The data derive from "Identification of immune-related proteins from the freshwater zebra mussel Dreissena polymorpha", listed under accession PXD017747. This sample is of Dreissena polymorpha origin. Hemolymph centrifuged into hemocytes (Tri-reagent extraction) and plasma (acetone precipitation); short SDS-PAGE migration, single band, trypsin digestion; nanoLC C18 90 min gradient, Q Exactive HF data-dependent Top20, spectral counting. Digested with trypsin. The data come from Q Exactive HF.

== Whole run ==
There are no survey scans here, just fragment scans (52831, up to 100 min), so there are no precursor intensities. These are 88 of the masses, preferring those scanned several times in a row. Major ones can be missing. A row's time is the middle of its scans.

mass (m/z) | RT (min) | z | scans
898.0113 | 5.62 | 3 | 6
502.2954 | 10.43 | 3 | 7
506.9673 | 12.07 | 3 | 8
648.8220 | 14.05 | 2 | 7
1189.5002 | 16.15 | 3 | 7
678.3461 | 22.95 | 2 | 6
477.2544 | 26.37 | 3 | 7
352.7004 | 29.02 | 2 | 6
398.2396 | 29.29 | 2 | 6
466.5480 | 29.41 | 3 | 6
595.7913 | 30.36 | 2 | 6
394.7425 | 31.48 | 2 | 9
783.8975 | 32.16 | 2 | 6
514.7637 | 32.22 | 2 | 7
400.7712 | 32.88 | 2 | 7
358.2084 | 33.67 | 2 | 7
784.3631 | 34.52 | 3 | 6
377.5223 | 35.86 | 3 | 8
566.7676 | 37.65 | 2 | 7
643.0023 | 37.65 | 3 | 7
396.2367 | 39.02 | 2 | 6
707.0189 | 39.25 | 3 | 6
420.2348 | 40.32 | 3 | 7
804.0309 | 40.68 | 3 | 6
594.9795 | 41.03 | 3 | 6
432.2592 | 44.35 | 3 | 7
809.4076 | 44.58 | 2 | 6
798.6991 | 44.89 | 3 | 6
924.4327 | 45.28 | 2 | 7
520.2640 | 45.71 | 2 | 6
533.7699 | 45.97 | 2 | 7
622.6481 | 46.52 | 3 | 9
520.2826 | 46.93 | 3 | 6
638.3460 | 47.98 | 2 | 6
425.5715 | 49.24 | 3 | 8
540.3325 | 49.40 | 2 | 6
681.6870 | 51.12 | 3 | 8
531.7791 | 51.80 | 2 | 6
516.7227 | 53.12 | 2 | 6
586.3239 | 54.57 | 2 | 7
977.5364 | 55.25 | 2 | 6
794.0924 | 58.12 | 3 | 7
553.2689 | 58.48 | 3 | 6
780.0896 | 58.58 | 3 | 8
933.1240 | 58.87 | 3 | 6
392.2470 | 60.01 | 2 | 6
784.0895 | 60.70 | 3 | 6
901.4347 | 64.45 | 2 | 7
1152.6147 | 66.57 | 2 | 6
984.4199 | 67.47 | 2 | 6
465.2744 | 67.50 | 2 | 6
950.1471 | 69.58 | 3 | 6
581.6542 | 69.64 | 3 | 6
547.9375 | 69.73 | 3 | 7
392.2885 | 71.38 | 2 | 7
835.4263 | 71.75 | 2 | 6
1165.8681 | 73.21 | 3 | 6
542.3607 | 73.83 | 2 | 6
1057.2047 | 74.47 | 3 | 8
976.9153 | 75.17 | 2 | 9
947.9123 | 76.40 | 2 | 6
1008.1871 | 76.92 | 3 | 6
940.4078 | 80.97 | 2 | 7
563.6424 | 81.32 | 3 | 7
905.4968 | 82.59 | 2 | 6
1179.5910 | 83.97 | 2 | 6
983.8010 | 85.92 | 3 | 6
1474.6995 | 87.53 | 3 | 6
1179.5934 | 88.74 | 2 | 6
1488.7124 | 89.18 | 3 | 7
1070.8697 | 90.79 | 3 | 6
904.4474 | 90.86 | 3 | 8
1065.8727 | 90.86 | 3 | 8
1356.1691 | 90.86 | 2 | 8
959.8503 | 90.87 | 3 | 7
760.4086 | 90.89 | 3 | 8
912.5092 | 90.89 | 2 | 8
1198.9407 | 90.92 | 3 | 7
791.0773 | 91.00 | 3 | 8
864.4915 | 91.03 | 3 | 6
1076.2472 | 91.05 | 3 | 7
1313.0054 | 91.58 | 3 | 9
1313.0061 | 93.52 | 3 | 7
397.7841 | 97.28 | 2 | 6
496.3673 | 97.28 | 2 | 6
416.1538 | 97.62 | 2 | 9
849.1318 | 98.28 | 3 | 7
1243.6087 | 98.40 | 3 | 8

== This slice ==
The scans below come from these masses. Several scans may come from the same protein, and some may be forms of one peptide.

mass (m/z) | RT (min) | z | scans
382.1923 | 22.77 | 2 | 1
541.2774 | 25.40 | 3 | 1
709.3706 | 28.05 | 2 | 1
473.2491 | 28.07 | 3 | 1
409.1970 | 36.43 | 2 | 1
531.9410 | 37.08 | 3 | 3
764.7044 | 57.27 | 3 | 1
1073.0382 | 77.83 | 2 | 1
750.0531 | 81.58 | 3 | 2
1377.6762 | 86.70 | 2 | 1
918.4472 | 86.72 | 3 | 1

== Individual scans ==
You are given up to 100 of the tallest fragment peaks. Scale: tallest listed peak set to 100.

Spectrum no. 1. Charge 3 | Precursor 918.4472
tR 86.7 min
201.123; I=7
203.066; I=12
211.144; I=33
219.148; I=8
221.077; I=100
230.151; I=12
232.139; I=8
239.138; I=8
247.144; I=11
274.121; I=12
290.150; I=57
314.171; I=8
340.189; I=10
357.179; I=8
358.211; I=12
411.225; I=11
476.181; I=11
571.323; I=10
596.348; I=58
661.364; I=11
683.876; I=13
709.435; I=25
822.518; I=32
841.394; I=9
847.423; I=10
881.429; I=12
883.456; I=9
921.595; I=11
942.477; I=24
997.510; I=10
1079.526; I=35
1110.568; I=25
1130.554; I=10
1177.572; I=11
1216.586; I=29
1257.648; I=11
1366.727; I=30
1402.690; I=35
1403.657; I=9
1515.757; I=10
Best candidate: TKPLEANEGGLFSGLSC[Carbamidomethyl]LDSPLFVSD [strong]
From: Glutathione synthetase (DPMN_140667, A0A9D4G854)
Explained peaks:
y_2-H2O	203.066
y_2	221.077
b_2	230.151
int LEA	314.171
int PLE	340.189
int EGGL	357.179
int PLF	358.211
int PLEA	411.225
int SC[Carbamidomethyl]LD	476.181
b_17++	881.429
b_8	883.456
b_10	997.510
b_11	1110.568
b_12	1257.648

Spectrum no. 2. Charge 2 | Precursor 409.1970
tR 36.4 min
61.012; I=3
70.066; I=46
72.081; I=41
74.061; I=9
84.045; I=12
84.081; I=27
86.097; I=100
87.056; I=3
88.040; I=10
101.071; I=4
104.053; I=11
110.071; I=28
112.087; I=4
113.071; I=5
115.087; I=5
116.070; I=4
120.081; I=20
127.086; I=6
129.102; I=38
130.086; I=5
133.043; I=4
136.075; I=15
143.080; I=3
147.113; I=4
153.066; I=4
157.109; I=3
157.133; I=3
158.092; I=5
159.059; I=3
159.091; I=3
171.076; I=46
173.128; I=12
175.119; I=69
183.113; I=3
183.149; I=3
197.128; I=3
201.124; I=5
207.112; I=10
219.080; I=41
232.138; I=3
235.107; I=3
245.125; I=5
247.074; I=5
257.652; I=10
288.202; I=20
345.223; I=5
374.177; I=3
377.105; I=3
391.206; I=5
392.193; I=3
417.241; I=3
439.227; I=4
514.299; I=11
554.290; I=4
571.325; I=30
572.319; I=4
Best candidate: DMGPELR [very strong]
From: Glutathione synthetase (DPMN_140667, A0A9D4G854)
Explained peaks:
immonium P	70.066
immonium E-H2O	84.045
immonium L/I	86.097
a_1	88.040
immonium M	104.053
immonium R-NH3	112.087
y_1-H2O	157.109
y_1-NH3	158.092
y_1	175.119
a_2	219.080
b_2	247.074
y_4++	257.652
y_2	288.202
y_3	417.241
y_4	514.299
y_5-NH3	554.290
y_5	571.325

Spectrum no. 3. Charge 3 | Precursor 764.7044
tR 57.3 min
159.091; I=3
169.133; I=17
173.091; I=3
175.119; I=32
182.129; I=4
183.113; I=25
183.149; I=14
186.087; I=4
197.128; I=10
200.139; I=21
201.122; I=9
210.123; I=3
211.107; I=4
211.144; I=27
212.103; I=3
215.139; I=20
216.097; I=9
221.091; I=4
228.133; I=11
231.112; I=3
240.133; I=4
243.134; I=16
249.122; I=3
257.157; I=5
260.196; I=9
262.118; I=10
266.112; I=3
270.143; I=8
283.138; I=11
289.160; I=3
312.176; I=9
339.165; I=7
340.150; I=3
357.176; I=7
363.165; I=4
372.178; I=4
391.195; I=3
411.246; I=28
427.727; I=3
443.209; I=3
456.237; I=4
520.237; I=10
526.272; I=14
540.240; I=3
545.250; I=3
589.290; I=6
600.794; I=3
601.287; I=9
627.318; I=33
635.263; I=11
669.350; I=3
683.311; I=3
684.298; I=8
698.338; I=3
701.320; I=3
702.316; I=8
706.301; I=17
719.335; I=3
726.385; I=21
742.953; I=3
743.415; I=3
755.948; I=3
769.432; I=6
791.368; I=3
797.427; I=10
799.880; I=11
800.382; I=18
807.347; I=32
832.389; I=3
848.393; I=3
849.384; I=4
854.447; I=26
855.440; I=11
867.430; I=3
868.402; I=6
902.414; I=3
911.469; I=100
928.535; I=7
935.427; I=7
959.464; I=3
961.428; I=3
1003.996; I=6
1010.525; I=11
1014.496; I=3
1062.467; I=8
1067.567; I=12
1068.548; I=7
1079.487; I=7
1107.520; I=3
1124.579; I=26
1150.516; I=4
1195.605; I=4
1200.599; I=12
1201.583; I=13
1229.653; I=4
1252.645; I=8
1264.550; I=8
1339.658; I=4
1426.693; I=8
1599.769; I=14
Best candidate: QVEFNTFSSGAGGVGGAVTDVHR [very strong]
From: Glutathione synthetase (DPMN_140667, A0A9D4G854)
Explained peaks:
y_1	175.119
int VT-H2O	183.113
int GAG	186.087
a_2	200.139
int VT	201.122
b_2-H2O	210.123
b_2-NH3	211.107
int NT	216.097
b_2	228.133
int TF-H2O	231.112
int TF	249.122
int FN	262.118
y_2	312.176
b_3-H2O	339.165
b_3-NH3	340.150
b_3	357.176
int FNT	363.165
y_3	411.246
y_8++	427.727
y_9++	456.237
y_4	526.272
y_5	627.318
b_6-H2O	701.320
b_6-NH3	702.316
b_6	719.335
y_6	726.385
y_7	797.427
b_7-H2O	848.393
b_7-NH3	849.384
y_8	854.447
y_9	911.469
b_8-H2O	935.427
y_20-H2O++	959.464
y_10	1010.525
y_11	1067.567
b_10-H2O	1079.487
y_12	1124.579
b_11-H2O	1150.516
y_13	1195.605
y_14	1252.645
b_13-H2O	1264.550
y_15	1339.658
y_16	1426.693

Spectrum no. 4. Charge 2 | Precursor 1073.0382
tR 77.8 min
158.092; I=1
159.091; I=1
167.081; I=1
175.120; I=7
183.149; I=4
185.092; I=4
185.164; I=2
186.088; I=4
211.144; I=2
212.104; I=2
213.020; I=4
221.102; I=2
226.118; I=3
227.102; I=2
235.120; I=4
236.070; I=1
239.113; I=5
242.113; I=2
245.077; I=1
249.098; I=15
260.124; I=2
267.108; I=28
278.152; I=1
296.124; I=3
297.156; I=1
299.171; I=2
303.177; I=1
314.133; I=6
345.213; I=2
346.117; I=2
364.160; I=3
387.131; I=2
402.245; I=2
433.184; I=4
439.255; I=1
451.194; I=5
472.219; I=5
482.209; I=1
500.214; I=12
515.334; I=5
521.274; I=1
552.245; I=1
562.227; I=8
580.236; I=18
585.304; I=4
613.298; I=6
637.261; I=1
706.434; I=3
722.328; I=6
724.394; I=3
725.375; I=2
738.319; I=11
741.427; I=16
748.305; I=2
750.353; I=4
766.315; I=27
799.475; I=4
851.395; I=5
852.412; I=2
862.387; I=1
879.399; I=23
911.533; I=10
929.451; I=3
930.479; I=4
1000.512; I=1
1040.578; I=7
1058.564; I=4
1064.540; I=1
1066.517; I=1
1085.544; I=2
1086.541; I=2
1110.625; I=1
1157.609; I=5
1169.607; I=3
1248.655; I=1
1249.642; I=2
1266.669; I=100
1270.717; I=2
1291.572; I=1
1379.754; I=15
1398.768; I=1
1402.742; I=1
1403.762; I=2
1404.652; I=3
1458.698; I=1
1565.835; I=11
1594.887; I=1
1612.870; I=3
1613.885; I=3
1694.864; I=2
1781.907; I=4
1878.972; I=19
Best candidate: [Acetyl]-SHPSEWIPEEGIPELVQR [very strong]
From: Glutathione synthetase (DPMN_140667, A0A9D4G854)
Explained peaks:
y_1-NH3	158.092
immonium W	159.091
int PS-H2O	167.081
y_1	175.120
int IP-CO	183.149
int PS	185.092
int IP	211.144
int PE	227.102
int HP	235.120
a_2	239.113
b_2-H2O	249.098
b_2	267.108
int PSE-H2O	296.124
y_2	303.177
int PSE	314.133
b_3	364.160
y_3	402.245
b_4-H2O	433.184
int PELV	439.255
b_4	451.194
int PSEW	500.214
y_4	515.334
a_5	552.245
b_5-H2O	562.227
b_5	580.236
y_10++	585.304
int PSEWI	613.298
y_6-NH3	724.394
a_6	738.319
y_6	741.427
b_6-H2O	748.305
b_6	766.315
b_7	879.399
y_8	911.533
y_9	1040.578
p-NH3++	1064.540
y_10	1169.607
y_11-H2O	1248.655
y_11-NH3	1249.642
y_11	1266.669
b_11	1291.572
y_12	1379.754
b_12	1404.652
y_13	1565.835
y_14	1694.864
y_15	1781.907
y_16	1878.972

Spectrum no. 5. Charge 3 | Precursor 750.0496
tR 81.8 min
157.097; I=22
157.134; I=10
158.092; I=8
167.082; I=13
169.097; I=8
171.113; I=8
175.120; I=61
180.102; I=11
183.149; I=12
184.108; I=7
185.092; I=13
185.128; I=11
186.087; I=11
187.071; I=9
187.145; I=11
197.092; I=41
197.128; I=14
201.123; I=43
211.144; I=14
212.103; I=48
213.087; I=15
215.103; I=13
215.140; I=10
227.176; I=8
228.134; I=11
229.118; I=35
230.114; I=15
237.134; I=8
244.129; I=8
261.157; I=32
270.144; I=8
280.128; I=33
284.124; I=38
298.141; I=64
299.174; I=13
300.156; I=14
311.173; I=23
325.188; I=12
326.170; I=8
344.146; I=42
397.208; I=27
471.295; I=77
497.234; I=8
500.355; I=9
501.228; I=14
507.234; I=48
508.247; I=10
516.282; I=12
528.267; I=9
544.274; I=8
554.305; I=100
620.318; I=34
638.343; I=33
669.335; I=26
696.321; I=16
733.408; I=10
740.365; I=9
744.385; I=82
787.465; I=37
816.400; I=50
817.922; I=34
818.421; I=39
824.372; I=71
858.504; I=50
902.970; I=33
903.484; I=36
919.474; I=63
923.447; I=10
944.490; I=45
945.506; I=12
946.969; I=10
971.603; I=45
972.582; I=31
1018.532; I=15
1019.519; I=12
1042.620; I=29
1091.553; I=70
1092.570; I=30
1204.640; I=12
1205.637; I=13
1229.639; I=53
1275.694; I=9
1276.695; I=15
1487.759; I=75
Best candidate: [Acetyl]-ATTQGLFPDALFKFDHLER [very strong]
From: Bax inhibitor 1 (DPMN_128658, A0A9D4H1A5)
Explained peaks:
y_1-NH3	158.092
y_1	175.120
b_2-H2O	197.092
b_2	215.103
int PDA	284.124
b_3-H2O	298.141
int DAL	300.156
y_5-H2O++	326.170
int PDAL	397.208
b_5	501.228
int PDALF	544.274
y_4	554.305
y_10++	638.343
y_5	669.335
y_12++	744.385
y_6	816.400
y_13++	817.922
y_13++ isotope	818.421
y_15++	902.970
y_7	944.490
y_8	1091.553
y_9	1204.640
y_9 isotope	1205.637
y_10	1275.694
y_12	1487.759

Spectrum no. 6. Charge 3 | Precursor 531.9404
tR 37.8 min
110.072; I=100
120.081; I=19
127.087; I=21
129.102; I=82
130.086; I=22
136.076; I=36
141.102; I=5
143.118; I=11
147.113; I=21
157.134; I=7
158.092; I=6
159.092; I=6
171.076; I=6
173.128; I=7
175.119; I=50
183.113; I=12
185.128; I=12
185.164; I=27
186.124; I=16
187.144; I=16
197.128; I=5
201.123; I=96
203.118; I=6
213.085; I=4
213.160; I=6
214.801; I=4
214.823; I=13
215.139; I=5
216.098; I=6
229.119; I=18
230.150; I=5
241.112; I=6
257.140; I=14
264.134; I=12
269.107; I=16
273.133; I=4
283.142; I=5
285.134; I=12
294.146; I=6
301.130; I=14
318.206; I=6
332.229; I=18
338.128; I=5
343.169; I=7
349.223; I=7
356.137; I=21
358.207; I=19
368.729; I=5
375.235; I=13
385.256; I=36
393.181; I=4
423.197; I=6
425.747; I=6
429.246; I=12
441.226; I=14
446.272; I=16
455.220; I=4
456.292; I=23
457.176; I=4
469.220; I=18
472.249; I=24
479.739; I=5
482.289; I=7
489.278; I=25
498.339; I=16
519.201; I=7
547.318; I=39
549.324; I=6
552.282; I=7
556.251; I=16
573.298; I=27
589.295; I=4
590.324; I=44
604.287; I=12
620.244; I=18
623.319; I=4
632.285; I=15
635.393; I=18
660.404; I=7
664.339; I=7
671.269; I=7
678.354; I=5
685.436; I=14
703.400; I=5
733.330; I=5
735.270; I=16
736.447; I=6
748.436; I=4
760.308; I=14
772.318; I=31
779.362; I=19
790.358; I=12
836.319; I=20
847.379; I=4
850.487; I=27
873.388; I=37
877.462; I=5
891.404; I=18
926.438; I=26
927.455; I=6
Best candidate: LSMHYTGTLTNGK[Carbamyl]K [strong]
From: peptidylprolyl isomerase (DPMN_176995, A0A9D4EAW6)
Explained peaks:
immonium H	110.072
y_1-H2O	129.102
y_1-NH3	130.086
immonium Y	136.076
y_1	147.113
a_2	173.128
b_2-H2O	183.113
b_2	201.123
int SMH-H2O	338.128
int NGK[Carbamyl]	343.169
int SMH	356.137
y_3-NH3	358.207
y_3	375.235
a_4	441.226
b_4	469.220
y_4-NH3	472.249
y_4	489.278
int SMHY	519.201
y_5-NH3	573.298
y_5	590.324
a_5	604.287
y_11-NH3++	623.319
b_5	632.285
y_6	703.400
b_6	733.330
b_7	790.358
b_8-H2O	873.388
b_8	891.404

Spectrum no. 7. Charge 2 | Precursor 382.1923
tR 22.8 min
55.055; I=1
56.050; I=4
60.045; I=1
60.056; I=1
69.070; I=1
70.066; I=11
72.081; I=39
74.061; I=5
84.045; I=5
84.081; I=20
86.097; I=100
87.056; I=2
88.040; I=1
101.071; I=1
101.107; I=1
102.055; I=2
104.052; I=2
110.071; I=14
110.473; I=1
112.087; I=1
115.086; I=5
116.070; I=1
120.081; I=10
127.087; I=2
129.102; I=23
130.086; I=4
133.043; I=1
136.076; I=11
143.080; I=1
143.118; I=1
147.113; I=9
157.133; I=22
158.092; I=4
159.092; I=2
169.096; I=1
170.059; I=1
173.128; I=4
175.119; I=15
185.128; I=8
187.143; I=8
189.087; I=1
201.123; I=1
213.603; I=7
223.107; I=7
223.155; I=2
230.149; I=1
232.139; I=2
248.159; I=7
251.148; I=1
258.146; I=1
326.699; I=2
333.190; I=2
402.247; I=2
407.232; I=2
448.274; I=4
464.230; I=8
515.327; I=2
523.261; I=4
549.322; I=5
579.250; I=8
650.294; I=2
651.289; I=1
Best candidate: LADMTGR [very strong]
From: Aldehyde dehydrogenase domain-containing protein (DPMN_053372, A0A9D4HNS4)
Explained peaks:
immonium T	74.061
immonium L/I	86.097
immonium D	88.040
immonium M	104.052
immonium R-NH3	112.087
a_2	157.133
y_1-NH3	158.092
y_1	175.119
b_2	185.128
y_2	232.139
y_3	333.190
y_4	464.230
y_5	579.250
y_6	650.294

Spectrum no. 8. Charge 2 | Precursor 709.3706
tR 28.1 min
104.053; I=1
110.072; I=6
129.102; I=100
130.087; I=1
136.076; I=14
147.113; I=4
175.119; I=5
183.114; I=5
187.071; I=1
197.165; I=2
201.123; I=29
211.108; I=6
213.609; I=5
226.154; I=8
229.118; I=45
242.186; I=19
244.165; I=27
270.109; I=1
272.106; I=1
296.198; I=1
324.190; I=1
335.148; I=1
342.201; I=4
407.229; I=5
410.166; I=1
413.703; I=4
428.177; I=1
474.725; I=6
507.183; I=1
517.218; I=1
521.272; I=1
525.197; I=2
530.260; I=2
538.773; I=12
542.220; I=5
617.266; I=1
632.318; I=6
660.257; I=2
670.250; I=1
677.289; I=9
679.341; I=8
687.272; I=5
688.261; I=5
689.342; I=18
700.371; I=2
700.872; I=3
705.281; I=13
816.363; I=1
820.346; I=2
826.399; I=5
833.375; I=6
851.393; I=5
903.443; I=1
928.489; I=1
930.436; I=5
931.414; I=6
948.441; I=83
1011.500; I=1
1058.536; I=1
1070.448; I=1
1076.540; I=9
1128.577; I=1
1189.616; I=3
Best candidate: EVIKPGDGTNYPK [very strong]
From: peptidylprolyl isomerase (DPMN_176995, A0A9D4EAW6)
Explained peaks:
y_1-H2O	129.102
y_1-NH3	130.087
immonium Y	136.076
y_1	147.113
a_2	201.123
b_2-H2O	211.108
y_2-H2O	226.154
b_2	229.118
int IK	242.186
y_2	244.165
int PGD	270.109
b_3-H2O	324.190
b_3	342.201
y_3	407.229
int PGDGT	428.177
y_9++	474.725
y_4	521.272
y_10-NH3++	530.260
y_10++	538.773
int PGDGTN	542.220
y_6	679.341
p-H2O++	700.371
p-H2O++ isotope	700.872
y_8-H2O	833.375
y_8	851.393
y_9-H2O	930.436
y_9-NH3	931.414
y_9	948.441
b_10	1011.500
y_10-H2O	1058.536
y_10	1076.540
y_11	1189.616

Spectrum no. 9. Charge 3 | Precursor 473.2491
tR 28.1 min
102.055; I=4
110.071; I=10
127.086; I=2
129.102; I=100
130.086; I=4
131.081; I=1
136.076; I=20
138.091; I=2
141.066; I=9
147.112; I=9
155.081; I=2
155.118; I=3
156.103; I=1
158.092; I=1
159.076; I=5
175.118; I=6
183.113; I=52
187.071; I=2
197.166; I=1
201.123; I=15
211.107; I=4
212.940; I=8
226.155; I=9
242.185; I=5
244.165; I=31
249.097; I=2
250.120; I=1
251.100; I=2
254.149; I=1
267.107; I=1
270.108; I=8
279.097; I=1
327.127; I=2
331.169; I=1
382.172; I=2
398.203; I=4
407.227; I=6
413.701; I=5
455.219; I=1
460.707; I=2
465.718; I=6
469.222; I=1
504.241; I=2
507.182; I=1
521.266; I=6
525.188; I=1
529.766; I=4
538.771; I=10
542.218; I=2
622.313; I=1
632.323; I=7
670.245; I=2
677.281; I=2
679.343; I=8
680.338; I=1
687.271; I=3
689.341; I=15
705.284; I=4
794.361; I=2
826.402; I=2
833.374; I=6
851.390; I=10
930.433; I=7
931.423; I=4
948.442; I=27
The same neutral mass as scan 8, at another charge and at about the same time. Shared peaks include that scan's y_1, y_2, y_3, y_4, y_6, y_8, y_9 and y_10++.
Best candidate: EVIKPGDGTNYPK [very strong]
From: peptidylprolyl isomerase (DPMN_176995, A0A9D4EAW6)
Explained peaks:
a_1	102.055
y_1-H2O	129.102
y_1-NH3	130.086
immonium Y	136.076
y_1	147.112
a_2	201.123
b_2-H2O	211.107
y_2-H2O	226.155
y_2	244.165
int PGD	270.108
int PGDG	327.127
y_6-H2O++	331.169
int KPGD	398.203
y_3	407.227
y_9-H2O++	465.718
y_4-NH3	504.241
y_4	521.266
y_10-H2O++	529.766
y_10++	538.771
int PGDGTN	542.218
y_5	622.313
y_6	679.343
y_7	794.361
y_8-H2O	833.374
y_8	851.390
y_9-H2O	930.433
y_9-NH3	931.423
y_9	948.442

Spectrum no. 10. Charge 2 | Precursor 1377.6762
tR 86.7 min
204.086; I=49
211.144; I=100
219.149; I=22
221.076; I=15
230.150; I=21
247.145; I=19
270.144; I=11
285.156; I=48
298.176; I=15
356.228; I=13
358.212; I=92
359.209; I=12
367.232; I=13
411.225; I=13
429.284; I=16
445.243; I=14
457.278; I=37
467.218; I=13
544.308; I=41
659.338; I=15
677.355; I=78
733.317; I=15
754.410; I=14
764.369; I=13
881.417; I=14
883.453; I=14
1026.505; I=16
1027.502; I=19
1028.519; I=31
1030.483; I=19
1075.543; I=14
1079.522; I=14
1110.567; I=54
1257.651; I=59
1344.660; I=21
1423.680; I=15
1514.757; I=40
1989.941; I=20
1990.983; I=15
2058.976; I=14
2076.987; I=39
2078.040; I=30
Best candidate: TKPLEANEGGLFSGLSC[Carbamidomethyl]LDSPLFVSD via the M+1 peak [strong]
From: Glutathione synthetase (DPMN_140667, A0A9D4G854)
Explained peaks:
int PL	211.144
int FV-CO	219.149
y_2	221.076
b_2	230.150
int FV	247.145
int SPL	298.176
int PLF	358.212
int PLEA	411.225
int SPLF	445.243
int PLFV	457.278
y_4	467.218
int PLFVS	544.308
y_6-H2O	659.338
y_6	677.355
b_7	754.410
y_7	764.369
b_17++	881.417
b_8	883.453
b_20-NH3++	1030.483
b_11	1110.567
b_12	1257.651
b_13	1344.660
b_15	1514.757
b_19	1989.941
b_20-H2O	2058.976
b_20	2076.987

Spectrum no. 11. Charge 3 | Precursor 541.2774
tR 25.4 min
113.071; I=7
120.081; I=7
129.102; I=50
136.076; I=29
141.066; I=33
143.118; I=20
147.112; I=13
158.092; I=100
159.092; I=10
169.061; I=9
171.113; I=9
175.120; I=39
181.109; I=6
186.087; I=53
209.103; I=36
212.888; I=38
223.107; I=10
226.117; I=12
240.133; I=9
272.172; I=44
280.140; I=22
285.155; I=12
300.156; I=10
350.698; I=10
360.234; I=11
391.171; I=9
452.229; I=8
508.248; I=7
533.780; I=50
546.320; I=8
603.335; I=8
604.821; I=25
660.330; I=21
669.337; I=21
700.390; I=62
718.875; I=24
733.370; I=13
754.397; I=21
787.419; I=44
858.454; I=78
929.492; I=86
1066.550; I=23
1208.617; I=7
Best candidate: NAVEAAHAASPGWGKR [very strong]
From: Aldehyde dehydrogenase domain-containing protein (DPMN_053372, A0A9D4HNS4)
Explained peaks:
int AV-CO	143.118
a_2	158.092
immonium W	159.092
b_2-NH3	169.061
int AV	171.113
y_1	175.120
int AH-CO	181.109
b_2	186.087
int AH	209.103
int AAH	280.140
b_3	285.155
int AVE	300.156
y_6++	350.698
y_3	360.234
y_10++	533.780
y_4	546.320
y_5	603.335
y_12++	604.821
y_13-H2O++	660.330
y_13++	669.337
y_6	700.390
y_14++	718.875
y_15++	754.397
y_7	787.419
y_8	858.454
y_9	929.492
y_10	1066.550
y_12	1208.617

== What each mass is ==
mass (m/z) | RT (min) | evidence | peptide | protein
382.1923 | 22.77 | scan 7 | LADMTGR | Aldehyde dehydrogenase domain-containing protein (A0A9D4HNS4)
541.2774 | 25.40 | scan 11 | NAVEAAHAASPGWGKR | Aldehyde dehydrogenase domain-containing protein (A0A9D4HNS4)
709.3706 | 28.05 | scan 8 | EVIKPGDGTNYPK | peptidylprolyl isomerase (A0A9D4EAW6)
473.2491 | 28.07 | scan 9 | EVIKPGDGTNYPK | peptidylprolyl isomerase (A0A9D4EAW6)
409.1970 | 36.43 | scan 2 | DMGPELR | Glutathione synthetase (A0A9D4G854)
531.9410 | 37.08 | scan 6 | LSMHYTGTLTNGK[Carbamyl]K | peptidylprolyl isomerase (A0A9D4EAW6)
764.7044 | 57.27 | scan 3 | QVEFNTFSSGAGGVGGAVTDVHR | Glutathione synthetase (A0A9D4G854)
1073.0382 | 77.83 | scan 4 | [Acetyl]-SHPSEWIPEEGIPELVQR | Glutathione synthetase (A0A9D4G854)
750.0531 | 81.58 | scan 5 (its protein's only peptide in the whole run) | [Acetyl]-ATTQGLFPDALFKFDHLER | Bax inhibitor 1 (A0A9D4H1A5) (rests on one peptide)
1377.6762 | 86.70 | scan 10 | TKPLEANEGGLFSGLSC[Carbamidomethyl]LDSPLFVSD via the M+1 peak | Glutathione synthetase (A0A9D4G854)
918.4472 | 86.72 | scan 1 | TKPLEANEGGLFSGLSC[Carbamidomethyl]LDSPLFVSD | Glutathione synthetase (A0A9D4G854)

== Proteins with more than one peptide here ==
- Scans 1, 2, 3, 4 and 10: 4 peptides of Glutathione synthetase (DPMN_140667, A0A9D4G854). These scans cover residues 2-19, 142-164, 417-423 and 454-479 of its 479 residues.
- Scans 6, 8 and 9: 2 peptides of peptidylprolyl isomerase (DPMN_176995, A0A9D4EAW6). These scans cover residues 6-18 and 23-36 of its 93 residues.
- Scans 7 and 11: 2 peptides of Aldehyde dehydrogenase domain-containing protein (DPMN_053372, A0A9D4HNS4). These scans cover residues 582-597 and 624-630 of its 822 residues.